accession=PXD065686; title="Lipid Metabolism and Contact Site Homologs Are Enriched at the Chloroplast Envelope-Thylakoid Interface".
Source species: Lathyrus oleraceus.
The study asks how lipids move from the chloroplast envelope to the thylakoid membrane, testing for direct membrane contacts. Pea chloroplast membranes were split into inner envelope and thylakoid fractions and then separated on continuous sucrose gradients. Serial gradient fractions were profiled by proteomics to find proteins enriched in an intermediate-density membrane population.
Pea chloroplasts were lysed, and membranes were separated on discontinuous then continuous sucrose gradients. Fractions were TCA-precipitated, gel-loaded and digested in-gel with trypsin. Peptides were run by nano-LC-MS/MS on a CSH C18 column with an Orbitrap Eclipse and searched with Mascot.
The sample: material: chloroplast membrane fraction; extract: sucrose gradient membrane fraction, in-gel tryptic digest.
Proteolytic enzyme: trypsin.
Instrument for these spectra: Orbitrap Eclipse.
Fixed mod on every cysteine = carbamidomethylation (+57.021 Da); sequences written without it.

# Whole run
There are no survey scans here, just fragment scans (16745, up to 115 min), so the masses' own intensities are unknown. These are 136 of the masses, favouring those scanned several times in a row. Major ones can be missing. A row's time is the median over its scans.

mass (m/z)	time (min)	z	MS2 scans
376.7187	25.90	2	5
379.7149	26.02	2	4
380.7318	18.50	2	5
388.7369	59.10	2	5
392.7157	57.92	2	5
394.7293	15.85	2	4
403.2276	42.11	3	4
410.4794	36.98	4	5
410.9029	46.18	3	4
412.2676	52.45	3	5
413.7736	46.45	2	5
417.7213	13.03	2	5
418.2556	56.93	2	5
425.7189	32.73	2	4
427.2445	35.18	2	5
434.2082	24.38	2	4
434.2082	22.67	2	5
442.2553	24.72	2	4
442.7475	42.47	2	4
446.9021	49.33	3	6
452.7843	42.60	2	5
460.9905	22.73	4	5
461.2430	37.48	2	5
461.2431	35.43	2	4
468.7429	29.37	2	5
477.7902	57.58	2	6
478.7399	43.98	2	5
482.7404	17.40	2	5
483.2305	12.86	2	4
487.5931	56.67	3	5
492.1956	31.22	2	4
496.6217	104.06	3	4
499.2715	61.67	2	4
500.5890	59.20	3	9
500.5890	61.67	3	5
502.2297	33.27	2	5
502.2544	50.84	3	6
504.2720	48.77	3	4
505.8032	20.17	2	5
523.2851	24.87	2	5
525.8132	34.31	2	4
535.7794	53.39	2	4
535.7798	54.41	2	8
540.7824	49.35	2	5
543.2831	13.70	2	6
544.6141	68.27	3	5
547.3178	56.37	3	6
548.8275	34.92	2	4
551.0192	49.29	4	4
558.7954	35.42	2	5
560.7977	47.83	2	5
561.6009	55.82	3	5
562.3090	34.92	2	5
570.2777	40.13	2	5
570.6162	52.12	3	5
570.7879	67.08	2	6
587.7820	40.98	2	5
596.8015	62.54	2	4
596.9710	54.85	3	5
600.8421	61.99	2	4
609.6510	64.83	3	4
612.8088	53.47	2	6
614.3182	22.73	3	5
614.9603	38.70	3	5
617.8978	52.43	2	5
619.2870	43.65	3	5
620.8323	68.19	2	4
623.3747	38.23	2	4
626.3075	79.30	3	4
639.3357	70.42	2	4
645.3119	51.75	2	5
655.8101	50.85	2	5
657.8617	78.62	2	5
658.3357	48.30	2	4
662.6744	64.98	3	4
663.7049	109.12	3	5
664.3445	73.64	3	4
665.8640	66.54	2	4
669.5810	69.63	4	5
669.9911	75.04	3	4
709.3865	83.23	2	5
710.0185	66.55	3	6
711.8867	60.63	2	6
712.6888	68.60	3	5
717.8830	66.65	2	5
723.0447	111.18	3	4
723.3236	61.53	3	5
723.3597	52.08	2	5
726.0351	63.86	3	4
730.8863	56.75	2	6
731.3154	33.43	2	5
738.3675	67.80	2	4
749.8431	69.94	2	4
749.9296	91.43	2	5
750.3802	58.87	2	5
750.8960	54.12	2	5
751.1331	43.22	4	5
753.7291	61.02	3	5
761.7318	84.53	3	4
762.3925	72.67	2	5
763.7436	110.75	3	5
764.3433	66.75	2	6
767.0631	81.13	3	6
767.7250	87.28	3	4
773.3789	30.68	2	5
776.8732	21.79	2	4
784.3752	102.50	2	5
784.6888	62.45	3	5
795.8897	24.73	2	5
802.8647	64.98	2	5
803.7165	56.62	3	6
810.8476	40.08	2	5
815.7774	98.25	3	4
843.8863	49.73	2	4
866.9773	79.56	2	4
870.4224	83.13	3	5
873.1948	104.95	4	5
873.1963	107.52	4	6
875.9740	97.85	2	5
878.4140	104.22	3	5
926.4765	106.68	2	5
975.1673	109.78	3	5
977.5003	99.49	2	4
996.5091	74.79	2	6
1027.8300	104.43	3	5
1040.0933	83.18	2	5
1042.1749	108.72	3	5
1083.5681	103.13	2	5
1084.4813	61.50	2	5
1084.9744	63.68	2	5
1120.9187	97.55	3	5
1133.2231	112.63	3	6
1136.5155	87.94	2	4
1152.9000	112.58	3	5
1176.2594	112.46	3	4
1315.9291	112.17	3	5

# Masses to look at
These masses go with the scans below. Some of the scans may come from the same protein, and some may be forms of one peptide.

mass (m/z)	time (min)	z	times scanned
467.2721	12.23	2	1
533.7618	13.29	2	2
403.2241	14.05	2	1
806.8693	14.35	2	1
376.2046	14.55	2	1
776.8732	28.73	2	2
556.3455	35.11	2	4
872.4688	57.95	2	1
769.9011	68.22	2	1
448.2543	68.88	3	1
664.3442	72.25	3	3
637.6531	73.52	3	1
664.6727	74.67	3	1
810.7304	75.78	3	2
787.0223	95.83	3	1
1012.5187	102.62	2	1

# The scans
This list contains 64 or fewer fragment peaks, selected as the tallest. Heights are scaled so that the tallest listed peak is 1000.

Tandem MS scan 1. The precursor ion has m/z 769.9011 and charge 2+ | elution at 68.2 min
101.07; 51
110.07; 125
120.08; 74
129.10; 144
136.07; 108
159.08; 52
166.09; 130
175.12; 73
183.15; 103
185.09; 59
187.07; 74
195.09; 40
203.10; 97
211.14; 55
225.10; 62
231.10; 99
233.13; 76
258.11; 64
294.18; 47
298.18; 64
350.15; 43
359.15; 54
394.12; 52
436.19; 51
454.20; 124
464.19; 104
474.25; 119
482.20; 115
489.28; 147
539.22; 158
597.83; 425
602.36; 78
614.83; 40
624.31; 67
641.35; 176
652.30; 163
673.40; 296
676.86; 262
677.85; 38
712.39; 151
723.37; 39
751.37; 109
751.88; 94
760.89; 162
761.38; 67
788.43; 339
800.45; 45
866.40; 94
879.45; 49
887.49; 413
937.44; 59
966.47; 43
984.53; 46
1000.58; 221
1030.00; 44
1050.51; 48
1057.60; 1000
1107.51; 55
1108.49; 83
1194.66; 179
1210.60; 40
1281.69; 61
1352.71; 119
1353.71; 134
Explained peaks:
- 110.07: Imm-H
- 159.08: a2
- 175.12: y1
- 187.07: b2
- 195.09: internal HG
- 225.10: internal SH
- 258.11: b3
- 454.20: a5
- 464.19: b5-H2O
- 482.20: b5
- 489.28: y5
- 539.22: b6
- 597.83: y12 2+
- 602.36: y6
- 624.31: a7
- 641.35: y13 2+
- 652.30: b7
- 673.40: y7
- 676.86: y14 2+
- 712.39: y15 2+
- 723.37: a8
- 751.37: b8
- 760.89: precursor-H2O 2+
- 761.38: precursor-NH3 2+
- 788.43: y8
- 866.40: b9
- 887.49: y9
- 937.44: b10
- 1000.58: y10
- 1050.51: b11
- 1057.60: y11
- 1194.66: y12
- 1281.69: y13
Sequence: DAASHGLVDAIGGLSR [99%]
Protein: Peptidase S49 domain-containing protein (KIW84_010733, A0A9D4YPC1)

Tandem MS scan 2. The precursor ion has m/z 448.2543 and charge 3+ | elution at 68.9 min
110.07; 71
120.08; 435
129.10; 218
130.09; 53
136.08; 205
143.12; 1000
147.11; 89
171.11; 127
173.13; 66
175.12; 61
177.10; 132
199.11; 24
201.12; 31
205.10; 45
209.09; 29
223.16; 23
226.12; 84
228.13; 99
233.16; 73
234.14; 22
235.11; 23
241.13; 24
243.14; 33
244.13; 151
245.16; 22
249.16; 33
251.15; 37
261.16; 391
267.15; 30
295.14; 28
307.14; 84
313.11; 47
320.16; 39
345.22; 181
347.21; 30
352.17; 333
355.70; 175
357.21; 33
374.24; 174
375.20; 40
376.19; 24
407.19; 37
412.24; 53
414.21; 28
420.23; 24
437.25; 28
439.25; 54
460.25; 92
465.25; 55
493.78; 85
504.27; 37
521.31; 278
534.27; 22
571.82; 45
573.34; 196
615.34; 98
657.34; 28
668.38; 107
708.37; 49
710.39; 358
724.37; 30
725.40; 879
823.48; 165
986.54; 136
Explained peaks:
- 110.07: Imm-H
- 136.08: Imm-Y
- 173.13: a2
- 175.12: y1
- 201.12: b2
- 226.12: internal SGV-H2O
- 244.13: internal SGV
- 320.16: internal GVY
- 345.22: y3
- 355.70: y6 2+
- 357.21: b4
- 407.19: internal SGVY
- 412.24: y7 2+
- 414.21: internal YLH
- 460.25: y4
- 493.78: y8 2+
- 571.82: y10 2+
- 573.34: y5
- 615.34: y11 2+
- 710.39: y6
- 823.48: y7
- 986.54: y8
Sequence: ISGVYLHIDGLR [99%]
Protein: Peptidase S49 domain-containing protein (KIW84_010733, A0A9D4YPC1)

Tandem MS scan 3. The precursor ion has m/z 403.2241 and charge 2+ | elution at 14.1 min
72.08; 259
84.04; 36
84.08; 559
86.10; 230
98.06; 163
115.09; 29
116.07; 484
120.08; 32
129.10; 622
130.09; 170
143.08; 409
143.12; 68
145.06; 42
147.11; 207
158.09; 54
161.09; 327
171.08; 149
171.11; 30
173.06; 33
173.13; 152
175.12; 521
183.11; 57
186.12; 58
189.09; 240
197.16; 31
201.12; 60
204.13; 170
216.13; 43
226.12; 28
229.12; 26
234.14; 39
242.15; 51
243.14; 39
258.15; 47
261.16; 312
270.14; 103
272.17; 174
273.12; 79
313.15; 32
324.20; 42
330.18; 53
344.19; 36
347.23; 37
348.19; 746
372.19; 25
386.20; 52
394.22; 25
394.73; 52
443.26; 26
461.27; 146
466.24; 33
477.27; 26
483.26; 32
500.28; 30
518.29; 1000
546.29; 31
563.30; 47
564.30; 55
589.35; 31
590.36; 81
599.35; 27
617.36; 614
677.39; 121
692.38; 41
Explained peaks:
- 72.08: Imm-V
- 84.08: Imm-K-NH3
- 86.10: Imm-L/I
- 129.10: y1-H2O
- 130.09: y1-NH3
- 143.12: internal GI-CO
- 145.06: internal SG
- 147.11: y1
- 161.09: a2
- 171.08: b2-H2O
- 171.11: internal GI
- 173.13: internal TV-CO
- 183.11: internal TV-H2O
- 186.12: y2-H2O
- 189.09: b2
- 201.12: internal TV
- 204.13: y2
- 258.15: internal TVG
- 261.16: y3
- 270.14: b3-H2O
- 330.18: y4-H2O
- 348.19: y4
- 394.22: precursor-H2O 2+
- 443.26: y5-H2O
- 461.27: y5
- 500.28: y6-H2O
- 518.29: y6
- 599.35: y7-H2O
- 617.36: y7
Sequence: STVGISGGK [99%]
Protein: Peptidase S49 domain-containing protein (KIW84_010733, A0A9D4YPC1)

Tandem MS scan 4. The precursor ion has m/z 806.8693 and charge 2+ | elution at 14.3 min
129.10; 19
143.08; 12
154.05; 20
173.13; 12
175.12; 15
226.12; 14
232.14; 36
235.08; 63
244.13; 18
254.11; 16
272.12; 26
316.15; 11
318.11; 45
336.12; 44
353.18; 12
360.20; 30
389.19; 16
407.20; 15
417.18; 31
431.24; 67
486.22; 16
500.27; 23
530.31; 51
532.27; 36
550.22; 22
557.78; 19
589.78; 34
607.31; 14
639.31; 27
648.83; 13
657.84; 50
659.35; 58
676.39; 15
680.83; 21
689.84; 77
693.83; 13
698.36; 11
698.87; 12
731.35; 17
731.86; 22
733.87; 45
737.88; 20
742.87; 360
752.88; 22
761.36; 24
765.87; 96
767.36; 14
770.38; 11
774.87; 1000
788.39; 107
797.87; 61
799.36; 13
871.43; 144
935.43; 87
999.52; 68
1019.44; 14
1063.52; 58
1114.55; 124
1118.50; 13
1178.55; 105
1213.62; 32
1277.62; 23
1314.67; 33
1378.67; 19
Explained peaks:
- 175.12: y1
- 232.14: y2
- 235.08: b2
- 272.12: b3-CH4SO
- 316.15: internal TVD
- 318.11: b3-H2O
- 336.12: b3
- 360.20: y3
- 417.18: b4-H2O
- 431.24: y4
- 486.22: b5-CH4SO
- 500.27: y9-CH4SO 2+
- 530.31: y5
- 532.27: y9 2+
- 550.22: b5
- 557.78: y10-CH4SO 2+
- 589.78: y10 2+
- 607.31: y11-CH4SO 2+
- 639.31: y11 2+
- 657.84: y12-CH4SO 2+
- 659.35: y6
- 680.83: y12-H2O 2+
- 689.84: y12 2+
- 770.38: y7-H2O
- 774.87: precursor-CH4SO 2+
- 788.39: y7
- 797.87: precursor-H2O 2+
- 871.43: y8-CH4SO
- 935.43: y8
- 999.52: y9-CH4SO
- 1019.44: b9-CH4SO
- 1063.52: y9
- 1114.55: y10-CH4SO
- 1118.50: b10-CH4SO
- 1178.55: y10
- 1213.62: y11-CH4SO
- 1277.62: y11
- 1314.67: y12-CH4SO
- 1378.67: y12
Sequence: SM(ox)TVDKM(ox)EEVAQGR [99%]
Protein: Peptidase S49 domain-containing protein (KIW84_010733, A0A9D4YPC1)

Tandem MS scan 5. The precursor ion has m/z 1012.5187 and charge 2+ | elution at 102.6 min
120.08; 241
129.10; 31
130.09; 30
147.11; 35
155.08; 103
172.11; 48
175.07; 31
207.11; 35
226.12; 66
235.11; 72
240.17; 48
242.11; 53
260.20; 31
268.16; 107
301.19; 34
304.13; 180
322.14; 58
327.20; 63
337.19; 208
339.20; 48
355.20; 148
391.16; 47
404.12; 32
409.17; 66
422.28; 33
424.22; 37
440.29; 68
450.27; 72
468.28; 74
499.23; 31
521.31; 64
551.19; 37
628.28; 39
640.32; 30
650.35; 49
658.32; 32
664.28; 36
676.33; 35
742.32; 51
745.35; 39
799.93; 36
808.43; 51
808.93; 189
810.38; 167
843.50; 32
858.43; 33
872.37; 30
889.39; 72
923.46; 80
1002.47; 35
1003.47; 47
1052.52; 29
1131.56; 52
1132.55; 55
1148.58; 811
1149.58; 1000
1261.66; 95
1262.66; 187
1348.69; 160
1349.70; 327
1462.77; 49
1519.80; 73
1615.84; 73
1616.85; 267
Explained peaks:
- 120.08: Imm-F
- 129.10: y1-H2O
- 130.09: y1-NH3
- 147.11: y1
- 175.07: b2
- 242.11: internal SPG
- 260.20: y2
- 268.16: internal PGL
- 304.13: b3-H2O
- 322.14: b3
- 339.20: internal LPQ
- 355.20: internal SPGL
- 391.16: b4-H2O
- 404.12: internal CEN
- 409.17: b4
- 468.28: internal PGLSL
- 499.23: internal PQIC
- 521.31: y4
- 551.19: internal CENF
- 628.28: internal PQICE
- 650.35: y5
- 658.32: b7-H2O
- 676.33: b7
- 742.32: internal PQICEN
- 745.35: b8-H2O
- 808.43: y14 2+
- 810.38: y6
- 858.43: b9-H2O
- 923.46: y7
- 1131.56: y9-NH3
- 1148.58: y9
- 1149.58: y9 isotope
- 1261.66: y10
- 1348.69: y11
- 1615.84: y14
Sequence: SSFSPGLSLPQICENFLK [90%]
Protein: Peptidase S49 domain-containing protein (KIW84_010733, A0A9D4YPC1)

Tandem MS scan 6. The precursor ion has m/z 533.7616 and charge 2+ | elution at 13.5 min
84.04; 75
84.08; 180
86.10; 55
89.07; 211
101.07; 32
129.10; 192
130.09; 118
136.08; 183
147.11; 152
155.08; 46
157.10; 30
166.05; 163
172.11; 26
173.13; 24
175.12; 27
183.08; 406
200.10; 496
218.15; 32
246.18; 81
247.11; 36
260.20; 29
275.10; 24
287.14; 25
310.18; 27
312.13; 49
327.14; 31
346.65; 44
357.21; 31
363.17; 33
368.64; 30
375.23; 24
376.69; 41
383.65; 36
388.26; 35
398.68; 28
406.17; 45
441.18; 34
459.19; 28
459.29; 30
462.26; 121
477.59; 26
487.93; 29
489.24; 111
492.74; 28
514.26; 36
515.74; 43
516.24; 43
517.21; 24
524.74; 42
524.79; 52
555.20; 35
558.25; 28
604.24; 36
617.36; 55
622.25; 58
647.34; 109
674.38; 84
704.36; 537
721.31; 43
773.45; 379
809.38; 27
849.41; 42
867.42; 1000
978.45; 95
Explained peaks:
- 84.04: Imm-E-H2O
- 84.08: Imm-K-NH3
- 101.07: Imm-Q
- 129.10: y1-H2O
- 130.09: y1-NH3
- 136.08: Imm-Y
- 147.11: y1
- 172.11: a2
- 183.08: b2-NH3
- 200.10: b2
- 246.18: y2
- 357.21: y3-H2O
- 363.17: b3
- 375.23: y3
- 406.17: internal QYGG
- 462.26: y4
- 489.24: y9-H2O 2+
- 647.34: y6
- 704.36: y7
- 849.41: y8-H2O
- 867.42: y8
- 978.45: y9-NH3
Sequence: AQYGGQSEVK [99%]
Protein: Plastid-lipid-associated protein 8 (KIW84_060874, A0A9D4W436)

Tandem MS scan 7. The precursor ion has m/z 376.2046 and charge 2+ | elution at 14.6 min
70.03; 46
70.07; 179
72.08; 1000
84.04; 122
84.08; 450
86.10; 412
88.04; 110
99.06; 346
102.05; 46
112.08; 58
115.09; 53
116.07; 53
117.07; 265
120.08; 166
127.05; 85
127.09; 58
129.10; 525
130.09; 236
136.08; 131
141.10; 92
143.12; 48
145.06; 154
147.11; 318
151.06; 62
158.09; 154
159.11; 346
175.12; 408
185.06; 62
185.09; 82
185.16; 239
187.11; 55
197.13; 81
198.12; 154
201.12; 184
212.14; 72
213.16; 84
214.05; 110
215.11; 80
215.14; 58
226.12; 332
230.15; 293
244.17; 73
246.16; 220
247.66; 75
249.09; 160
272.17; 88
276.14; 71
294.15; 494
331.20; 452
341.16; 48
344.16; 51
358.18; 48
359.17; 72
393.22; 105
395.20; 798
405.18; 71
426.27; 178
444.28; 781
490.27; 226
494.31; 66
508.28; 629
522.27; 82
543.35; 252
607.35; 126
Explained peaks:
- 72.08: Imm-V
- 84.08: Imm-K-NH3
- 86.10: Imm-L/I
- 117.07: a2
- 127.05: b2-H2O
- 129.10: y1-H2O
- 130.09: y1-NH3
- 145.06: b2
- 147.11: y1
- 226.12: b3-H2O
- 230.15: y2-CH4SO
- 276.14: y2-H2O
- 294.15: y2
- 331.20: y3-CH4SO
- 395.20: y3
- 444.28: y4-CH4SO
- 490.27: y4-H2O
- 508.28: y4
- 543.35: y5-CH4SO
- 607.35: y5
Sequence: GSVLTM(ox)K [99%]
Protein: Peptidase S49 domain-containing protein (KIW84_010733, A0A9D4YPC1)

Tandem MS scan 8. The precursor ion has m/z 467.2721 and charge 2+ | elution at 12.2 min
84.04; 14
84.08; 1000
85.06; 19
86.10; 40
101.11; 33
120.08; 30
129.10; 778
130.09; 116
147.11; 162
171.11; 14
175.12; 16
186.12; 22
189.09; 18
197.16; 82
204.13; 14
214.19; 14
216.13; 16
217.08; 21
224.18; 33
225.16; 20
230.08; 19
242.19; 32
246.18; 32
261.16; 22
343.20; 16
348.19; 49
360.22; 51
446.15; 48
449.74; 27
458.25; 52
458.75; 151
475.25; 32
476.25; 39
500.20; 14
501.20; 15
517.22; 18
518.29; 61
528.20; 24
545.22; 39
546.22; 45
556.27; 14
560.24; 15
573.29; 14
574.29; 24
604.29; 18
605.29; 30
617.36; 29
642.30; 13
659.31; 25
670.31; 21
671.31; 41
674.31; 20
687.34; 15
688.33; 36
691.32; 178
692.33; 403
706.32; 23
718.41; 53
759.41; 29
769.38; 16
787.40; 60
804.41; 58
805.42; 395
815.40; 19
Against scan 3, the neutral mass is about 128.10 Da heavier. Recurring here: that scan's y1, y2, y3, y4, y6 and y7.
Explained peaks:
- 84.08: Imm-K-NH3
- 86.10: Imm-L/I
- 101.11: a1
- 129.10: y1-H2O
- 130.09: y1-NH3
- 147.11: y1
- 186.12: y2-H2O
- 204.13: y2
- 216.13: b2
- 261.16: y3
- 348.19: y4
- 518.29: y6
- 617.36: y7
- 718.41: y8
Sequence: KSTVGISGGK [90%]
Protein: Peptidase S49 domain-containing protein (KIW84_010733, A0A9D4YPC1)
Probably mixed in: KLSEDNVK [z=2] - b2 242.19, y2 246.18, y3 360.22, y4 475.25, b5 573.29, y5 604.29, y6 691.32, y7 804.41

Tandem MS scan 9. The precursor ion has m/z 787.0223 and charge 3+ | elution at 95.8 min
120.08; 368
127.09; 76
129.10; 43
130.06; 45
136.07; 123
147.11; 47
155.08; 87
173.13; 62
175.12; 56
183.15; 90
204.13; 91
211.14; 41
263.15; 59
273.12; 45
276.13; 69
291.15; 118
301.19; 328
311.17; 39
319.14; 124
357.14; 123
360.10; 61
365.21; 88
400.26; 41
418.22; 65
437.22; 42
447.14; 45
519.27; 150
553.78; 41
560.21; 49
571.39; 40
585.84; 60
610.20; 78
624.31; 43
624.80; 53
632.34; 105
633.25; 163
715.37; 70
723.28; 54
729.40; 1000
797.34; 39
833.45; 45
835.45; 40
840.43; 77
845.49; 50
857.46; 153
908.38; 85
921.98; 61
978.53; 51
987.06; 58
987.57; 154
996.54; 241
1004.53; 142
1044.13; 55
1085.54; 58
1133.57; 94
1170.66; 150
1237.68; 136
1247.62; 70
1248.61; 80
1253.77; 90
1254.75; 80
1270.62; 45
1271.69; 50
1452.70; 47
Explained peaks:
- 120.08: Imm-F
- 136.07: Imm-Y
- 173.13: a2
- 175.12: y1
- 183.15: internal PI-CO
- 211.14: internal PI
- 276.13: internal FQ
- 357.14: internal PSGD
- 360.10: internal DED
- 365.21: y6 2+
- 418.22: y3
- 447.14: internal SDED
- 519.27: y4
- 560.21: b5
- 632.34: y5
- 633.25: internal PSGDFE
- 723.28: b6
- 729.40: y6
- 840.43: y7-NH3
- 857.46: y7
- 1004.53: y8
- 1133.57: y9
- 1452.70: y12
Sequence: ISDEDYPSGDFEFQPITGWR [99%]
Protein: Peptidase S49 domain-containing protein (KIW84_010733, A0A9D4YPC1)

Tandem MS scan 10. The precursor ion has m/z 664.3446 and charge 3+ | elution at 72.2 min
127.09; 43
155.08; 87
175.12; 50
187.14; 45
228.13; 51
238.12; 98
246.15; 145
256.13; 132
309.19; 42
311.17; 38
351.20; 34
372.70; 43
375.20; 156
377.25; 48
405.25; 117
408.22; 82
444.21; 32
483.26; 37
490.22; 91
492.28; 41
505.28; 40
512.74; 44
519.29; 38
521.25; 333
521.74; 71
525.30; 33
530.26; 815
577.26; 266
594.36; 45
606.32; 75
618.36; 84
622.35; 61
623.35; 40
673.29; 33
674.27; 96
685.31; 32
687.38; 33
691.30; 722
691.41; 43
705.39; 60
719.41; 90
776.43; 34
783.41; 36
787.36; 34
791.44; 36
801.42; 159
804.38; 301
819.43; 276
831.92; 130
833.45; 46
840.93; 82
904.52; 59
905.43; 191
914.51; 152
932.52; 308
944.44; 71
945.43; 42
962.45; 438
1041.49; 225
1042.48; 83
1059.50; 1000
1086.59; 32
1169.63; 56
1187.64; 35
Explained peaks:
- 127.09: internal GP-CO
- 155.08: internal GP
- 175.12: y1
- 228.13: internal LN
- 238.12: internal PGT-H2O
- 246.15: y2
- 256.13: internal PGT
- 311.17: b4
- 375.20: y3
- 405.25: internal PPPL
- 408.22: b5
- 444.21: y8-H2O 2+
- 483.26: internal PGTLN
- 490.22: y4
- 492.28: internal PPPLS
- 505.28: b6
- 521.25: y10-H2O 2+
- 521.74: y10-NH3 2+
- 525.30: internal PLSGGL
- 530.26: y10 2+
- 577.26: y5
- 618.36: b7
- 673.29: y6-H2O
- 674.27: y6-NH3
- 687.38: b8-H2O
- 691.30: y6
- 705.39: b8
- 787.36: y7-NH3
- 791.44: a10
- 801.42: b10-H2O
- 804.38: y7
- 819.43: b10
- 831.92: y17-H2O 2+
- 840.93: y17 2+
- 904.52: a11
- 905.43: y8
- 914.51: b11-H2O
- 932.52: b11
- 944.44: y9-H2O
- 945.43: y9-NH3
- 962.45: y9
- 1041.49: y10-H2O
- 1042.48: y10-NH3
- 1059.50: y10
- 1086.59: b13
- 1169.63: b14-H2O
- 1187.64: b14
Sequence: VGGPPPLSGGLPGTLNSDEAR [99%]
Protein: 16 kDa subunit of oxygen evolving system of photosystem II (psbQ, Q7Y1T5)

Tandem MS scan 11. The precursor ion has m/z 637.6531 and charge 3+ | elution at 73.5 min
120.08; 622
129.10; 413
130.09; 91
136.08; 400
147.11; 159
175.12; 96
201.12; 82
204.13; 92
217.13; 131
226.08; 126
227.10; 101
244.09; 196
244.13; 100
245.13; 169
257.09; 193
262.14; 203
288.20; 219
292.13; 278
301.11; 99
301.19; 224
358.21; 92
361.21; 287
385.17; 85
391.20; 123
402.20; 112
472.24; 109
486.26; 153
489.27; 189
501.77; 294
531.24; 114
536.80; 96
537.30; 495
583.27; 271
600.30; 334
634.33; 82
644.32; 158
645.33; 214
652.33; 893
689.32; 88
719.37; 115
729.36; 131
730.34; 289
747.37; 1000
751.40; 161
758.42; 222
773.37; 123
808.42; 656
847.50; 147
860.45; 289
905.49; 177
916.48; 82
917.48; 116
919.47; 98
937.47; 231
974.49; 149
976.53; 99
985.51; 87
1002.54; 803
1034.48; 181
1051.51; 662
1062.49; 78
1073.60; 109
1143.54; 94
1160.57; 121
Explained peaks:
- 120.08: Imm-F
- 129.10: y1-H2O
- 130.09: y1-NH3
- 136.08: Imm-Y
- 147.11: y1
- 226.08: internal EN-H2O
- 227.10: b2-NH3
- 244.09: internal EN
- 244.13: b2
- 262.14: y2
- 292.13: internal YQ
- 301.11: internal NEG
- 361.21: y3
- 391.20: internal VYQ
- 472.24: y4-NH3
- 486.26: b4
- 489.27: y4
- 583.27: b5-NH3
- 600.30: b5
- 652.33: y5
- 719.37: a6
- 729.36: b6-H2O
- 730.34: b6-NH3
- 747.37: b6
- 751.40: y6
- 808.42: y7
- 860.45: b7
- 937.47: y8
- 974.49: b8
- 1034.48: y9-NH3
- 1051.51: y9
- 1143.54: b10-NH3
- 1160.57: b10
Sequence: KDIENFINEGVYQVDK [99%]
Protein: Peptidase S49 domain-containing protein (KIW84_010733, A0A9D4YPC1)

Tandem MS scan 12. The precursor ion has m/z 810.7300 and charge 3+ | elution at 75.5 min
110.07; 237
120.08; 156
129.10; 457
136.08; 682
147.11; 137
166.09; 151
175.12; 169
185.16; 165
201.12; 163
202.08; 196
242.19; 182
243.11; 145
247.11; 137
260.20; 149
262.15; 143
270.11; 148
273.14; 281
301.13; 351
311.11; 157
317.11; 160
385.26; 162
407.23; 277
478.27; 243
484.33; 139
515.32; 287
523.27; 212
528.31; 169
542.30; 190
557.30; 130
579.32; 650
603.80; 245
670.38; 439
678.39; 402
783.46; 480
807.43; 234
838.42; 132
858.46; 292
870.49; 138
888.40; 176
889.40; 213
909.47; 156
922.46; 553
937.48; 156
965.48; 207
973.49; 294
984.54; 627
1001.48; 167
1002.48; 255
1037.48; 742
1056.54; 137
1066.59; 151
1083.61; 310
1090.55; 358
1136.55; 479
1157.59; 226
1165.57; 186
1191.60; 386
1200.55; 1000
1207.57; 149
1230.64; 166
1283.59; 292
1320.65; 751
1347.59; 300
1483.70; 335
Explained peaks:
- 129.10: y1-H2O
- 136.08: Imm-Y
- 147.11: y1
- 201.12: internal IS
- 202.08: internal SN
- 242.19: b2
- 247.11: internal VM(ox)
- 260.20: y2
- 311.11: internal M(ox)Y
- 407.23: y3
- 478.27: y4
- 515.32: y5-CH4SO
- 557.30: b5
- 579.32: y5
- 670.38: b6
- 678.39: y6
- 783.46: b7
- 807.43: y7
- 858.46: y8-CH4SO
- 870.49: b8
- 922.46: y8
- 973.49: y9-CH4SO
- 984.54: b9
- 1037.48: y9
- 1066.59: b10-NH3
- 1083.61: b10
- 1136.55: y10-CH4SO
- 1200.55: y10
- 1230.64: b11
- 1283.59: y11-CH4SO
- 1347.59: y11
Sequence: LKEEGLISNVM(ox)YDDEVTAM(ox)LK [99%]
Protein: Peptidase S49 domain-containing protein (KIW84_010733, A0A9D4YPC1)

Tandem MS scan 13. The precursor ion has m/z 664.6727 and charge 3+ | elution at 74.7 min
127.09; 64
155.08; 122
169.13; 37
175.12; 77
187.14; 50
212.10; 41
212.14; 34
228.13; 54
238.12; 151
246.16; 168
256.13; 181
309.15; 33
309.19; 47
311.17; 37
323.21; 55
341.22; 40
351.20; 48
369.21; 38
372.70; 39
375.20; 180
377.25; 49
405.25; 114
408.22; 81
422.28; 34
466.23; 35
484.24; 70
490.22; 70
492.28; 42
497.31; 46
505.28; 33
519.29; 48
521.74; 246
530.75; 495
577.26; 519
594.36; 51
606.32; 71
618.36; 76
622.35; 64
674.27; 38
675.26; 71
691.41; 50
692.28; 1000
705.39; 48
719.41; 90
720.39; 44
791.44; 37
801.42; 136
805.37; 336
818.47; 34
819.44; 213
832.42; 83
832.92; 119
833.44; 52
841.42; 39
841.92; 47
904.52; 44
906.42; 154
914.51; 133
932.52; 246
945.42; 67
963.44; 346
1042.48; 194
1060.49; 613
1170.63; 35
Relative to scan 10, this peptide measures about 0.98 Da heavier. The peaks in common include that scan's b8, b10, b11, y1, y2, y3, y4 and y5. Shifted by that mass: scan 10's y6 to 692.28, y7 to 805.37, y8 to 906.42, y9 to 963.44, y10 to 1060.49.
Explained peaks:
- 127.09: internal GP-CO
- 155.08: internal GP
- 175.12: y1
- 212.10: internal GGP
- 228.13: internal GGL
- 238.12: internal PGT-H2O
- 246.16: y2
- 256.13: internal PGT
- 309.15: internal GGPP
- 311.17: b4
- 369.21: internal LPGT
- 375.20: y3
- 405.25: internal PPPL
- 408.22: b5
- 484.24: internal PGTLN(deam)
- 490.22: y4
- 492.28: internal PPPLS
- 505.28: b6
- 521.74: y10-H2O 2+
- 530.75: y10 2+
- 577.26: y5
- 618.36: b7
- 674.27: y6-H2O
- 675.26: y6-NH3
- 692.28: y6
- 705.39: b8
- 791.44: a10
- 801.42: b10-H2O
- 805.37: y7
- 819.44: b10
- 832.42: y17-H2O 2+
- 832.92: y17-H2O 2+ isotope
- 841.42: y17 2+
- 841.92: y17 2+ isotope
- 904.52: a11
- 906.42: y8
- 914.51: b11-H2O
- 932.52: b11
- 945.42: y9-H2O
- 963.44: y9
- 1042.48: y10-H2O
- 1060.49: y10
Sequence: VGGPPPLSGGLPGTLN(deam)SDEAR [99%]
Protein: 16 kDa subunit of oxygen evolving system of photosystem II (psbQ, Q7Y1T5)

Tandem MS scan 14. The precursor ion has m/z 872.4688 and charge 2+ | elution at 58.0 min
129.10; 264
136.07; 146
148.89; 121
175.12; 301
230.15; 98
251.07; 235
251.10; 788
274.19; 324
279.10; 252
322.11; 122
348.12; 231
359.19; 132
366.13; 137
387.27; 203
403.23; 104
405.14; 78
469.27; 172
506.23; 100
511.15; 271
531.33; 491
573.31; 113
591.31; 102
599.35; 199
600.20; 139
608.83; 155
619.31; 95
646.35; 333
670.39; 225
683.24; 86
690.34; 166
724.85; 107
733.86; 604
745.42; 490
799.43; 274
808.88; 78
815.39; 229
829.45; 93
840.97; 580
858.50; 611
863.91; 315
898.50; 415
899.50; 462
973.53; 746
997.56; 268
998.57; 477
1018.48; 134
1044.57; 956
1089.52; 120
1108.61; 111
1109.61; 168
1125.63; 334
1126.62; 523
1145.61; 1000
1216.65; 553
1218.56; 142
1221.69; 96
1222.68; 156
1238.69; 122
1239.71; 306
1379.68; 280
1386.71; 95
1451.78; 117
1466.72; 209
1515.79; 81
Explained peaks:
- 175.12: y1
- 230.15: b2
- 274.19: y2
- 359.19: b3
- 387.27: y3
- 506.23: b4
- 591.31: a5
- 599.35: y5
- 619.31: b5
- 670.39: y6
- 799.43: y7
- 898.50: y8
- 899.50: y8 isotope
- 997.56: y9
- 1108.61: y10-NH3
- 1125.63: y10
- 1221.69: y11-NH3
- 1238.69: y11
Sequence: TKEM(ox)IQVVEAPDIVR [99%]
Protein: Plastid-lipid-associated protein 8 (KIW84_060874, A0A9D4W436)

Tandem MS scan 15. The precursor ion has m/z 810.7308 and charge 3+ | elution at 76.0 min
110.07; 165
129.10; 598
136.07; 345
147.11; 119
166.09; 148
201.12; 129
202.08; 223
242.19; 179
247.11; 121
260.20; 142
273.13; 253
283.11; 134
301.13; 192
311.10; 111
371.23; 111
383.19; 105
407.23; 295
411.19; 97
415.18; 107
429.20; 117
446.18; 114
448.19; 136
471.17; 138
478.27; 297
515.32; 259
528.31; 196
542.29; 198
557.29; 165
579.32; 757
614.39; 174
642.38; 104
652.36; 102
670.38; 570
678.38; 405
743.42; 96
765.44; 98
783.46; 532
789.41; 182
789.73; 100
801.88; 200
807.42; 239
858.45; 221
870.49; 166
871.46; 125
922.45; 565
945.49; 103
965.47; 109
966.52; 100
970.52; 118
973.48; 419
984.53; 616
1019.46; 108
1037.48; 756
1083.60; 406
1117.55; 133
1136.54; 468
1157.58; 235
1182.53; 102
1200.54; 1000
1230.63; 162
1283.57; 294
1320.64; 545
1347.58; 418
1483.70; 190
The same precursor as scan 12. The peaks in common include scan 12's y4, y5, y6, y7, y8, y9, y10 and y11.
Explained peaks:
- 129.10: y1-H2O
- 136.07: Imm-Y
- 147.11: y1
- 201.12: internal IS
- 202.08: internal SN
- 242.19: b2
- 247.11: internal VM(ox)
- 260.20: y2
- 283.11: internal M(ox)Y-CO
- 311.10: internal M(ox)Y
- 371.23: b3
- 407.23: y3
- 429.20: internal EEGL
- 448.19: internal SNVM(ox)
- 478.27: y4
- 515.32: y5-CH4SO
- 557.29: b5
- 579.32: y5
- 614.39: y6-CH4SO
- 642.38: a6
- 652.36: b6-H2O
- 670.38: b6
- 678.38: y6
- 743.42: y7-CH4SO
- 765.44: b7-H2O
- 783.46: b7
- 789.41: y7-H2O
- 807.42: y7
- 858.45: y8-CH4SO
- 870.49: b8
- 922.45: y8
- 966.52: b9-H2O
- 973.48: y9-CH4SO
- 984.53: b9
- 1019.46: y9-H2O
- 1037.48: y9
- 1083.60: b10
- 1136.54: y10-CH4SO
- 1182.53: y10-H2O
- 1200.54: y10
- 1230.63: b11
- 1283.57: y11-CH4SO
- 1347.58: y11
Sequence: LKEEGLISNVM(ox)YDDEVTAM(ox)LK [99%]
Protein: Peptidase S49 domain-containing protein (KIW84_010733, A0A9D4YPC1)

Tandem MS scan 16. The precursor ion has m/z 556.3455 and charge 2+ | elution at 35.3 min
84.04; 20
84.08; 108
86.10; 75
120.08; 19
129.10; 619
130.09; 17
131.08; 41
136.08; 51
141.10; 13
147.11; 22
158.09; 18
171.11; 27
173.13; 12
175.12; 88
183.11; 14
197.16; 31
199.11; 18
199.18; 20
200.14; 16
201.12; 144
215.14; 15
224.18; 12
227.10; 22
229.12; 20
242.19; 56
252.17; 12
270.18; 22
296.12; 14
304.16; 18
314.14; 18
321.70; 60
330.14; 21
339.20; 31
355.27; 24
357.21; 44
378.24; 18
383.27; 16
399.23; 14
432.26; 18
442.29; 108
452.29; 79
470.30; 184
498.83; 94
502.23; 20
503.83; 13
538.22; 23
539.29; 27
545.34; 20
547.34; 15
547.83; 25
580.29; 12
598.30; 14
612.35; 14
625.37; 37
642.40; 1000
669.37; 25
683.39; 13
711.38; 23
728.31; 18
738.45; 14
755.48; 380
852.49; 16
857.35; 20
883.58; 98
Explained peaks:
- 84.04: Imm-E-H2O
- 84.08: Imm-K-NH3
- 86.10: Imm-L/I
- 158.09: y1-NH3
- 175.12: y1
- 201.12: a2
- 229.12: b2
- 242.19: internal LK
- 304.16: y2
- 321.70: y5 2+
- 339.20: b3-H2O
- 355.27: internal LKL
- 357.21: b3
- 378.24: y6 2+
- 432.26: y3
- 442.29: y7 2+
- 452.29: b4-H2O
- 470.30: b4
- 498.83: y8 2+
- 545.34: y4
- 547.83: precursor-NH3 2+
- 625.37: y5-NH3
- 642.40: y5
- 738.45: y6-NH3
- 755.48: y6
- 883.58: y7
Sequence: DLKLPLKER [99%]
Protein: 16 kDa subunit of oxygen evolving system of photosystem II (psbQ, Q7Y1T5)

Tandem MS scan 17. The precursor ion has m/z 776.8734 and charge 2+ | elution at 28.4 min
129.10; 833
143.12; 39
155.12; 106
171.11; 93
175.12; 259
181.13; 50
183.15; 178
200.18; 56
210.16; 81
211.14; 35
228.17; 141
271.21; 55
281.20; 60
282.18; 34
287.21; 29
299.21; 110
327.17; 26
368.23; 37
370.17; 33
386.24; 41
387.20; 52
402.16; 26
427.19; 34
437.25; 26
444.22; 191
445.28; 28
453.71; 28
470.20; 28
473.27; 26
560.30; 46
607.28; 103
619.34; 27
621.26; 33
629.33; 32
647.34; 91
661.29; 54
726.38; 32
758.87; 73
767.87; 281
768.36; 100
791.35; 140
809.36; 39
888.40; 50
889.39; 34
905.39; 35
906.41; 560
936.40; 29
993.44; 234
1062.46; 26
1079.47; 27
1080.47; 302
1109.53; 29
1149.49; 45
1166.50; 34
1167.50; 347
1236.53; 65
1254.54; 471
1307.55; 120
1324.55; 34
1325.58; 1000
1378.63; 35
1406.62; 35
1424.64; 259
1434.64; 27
Explained peaks: no ion series assigned
Sequence: unidentified

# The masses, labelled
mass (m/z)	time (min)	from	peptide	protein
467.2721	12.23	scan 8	KSTVGISGGK	Peptidase S49 domain-containing protein (A0A9D4YPC1)
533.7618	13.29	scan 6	AQYGGQSEVK	Plastid-lipid-associated protein 8 (A0A9D4W436)
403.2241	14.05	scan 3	STVGISGGK	Peptidase S49 domain-containing protein (A0A9D4YPC1)
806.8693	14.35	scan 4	SM(ox)TVDKM(ox)EEVAQGR	Peptidase S49 domain-containing protein (A0A9D4YPC1)
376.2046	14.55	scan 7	GSVLTM(ox)K	Peptidase S49 domain-containing protein (A0A9D4YPC1)
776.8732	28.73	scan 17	unassigned	-
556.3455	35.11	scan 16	DLKLPLKER	psbQ
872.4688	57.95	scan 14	TKEM(ox)IQVVEAPDIVR	Plastid-lipid-associated protein 8 (A0A9D4W436)
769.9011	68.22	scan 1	DAASHGLVDAIGGLSR	Peptidase S49 domain-containing protein (A0A9D4YPC1)
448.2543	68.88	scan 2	ISGVYLHIDGLR	Peptidase S49 domain-containing protein (A0A9D4YPC1)
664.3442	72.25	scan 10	VGGPPPLSGGLPGTLNSDEAR	psbQ
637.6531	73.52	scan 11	KDIENFINEGVYQVDK	Peptidase S49 domain-containing protein (A0A9D4YPC1)
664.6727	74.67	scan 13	VGGPPPLSGGLPGTLN(deam)SDEAR	psbQ
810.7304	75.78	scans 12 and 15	LKEEGLISNVM(ox)YDDEVTAM(ox)LK	Peptidase S49 domain-containing protein (A0A9D4YPC1)
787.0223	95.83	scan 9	ISDEDYPSGDFEFQPITGWR	Peptidase S49 domain-containing protein (A0A9D4YPC1)
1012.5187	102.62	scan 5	SSFSPGLSLPQICENFLK	Peptidase S49 domain-containing protein (A0A9D4YPC1)

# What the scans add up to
- Scans 1, 2, 3, 4, 5, 7, 8, 9, 11, 12 and 15: 10 peptides of Peptidase S49 domain-containing protein (KIW84_010733, A0A9D4YPC1). These scans cover residues 90-109, 129-135, 146-163, 170-181, 308-344, 368-377, 554-567 and 573-588 of its 680 residues.
- Scans 6 and 14: 2 peptides of Plastid-lipid-associated protein 8 (KIW84_060874, A0A9D4W436). These scans cover residues 135-149 and 194-203 of its 229 residues.
- Scans 10, 13 and 16: 2 peptides of 16 kDa subunit of oxygen evolving system of photosystem II (psbQ, Q7Y1T5). These scans cover residues 93-122 of its 234 residues.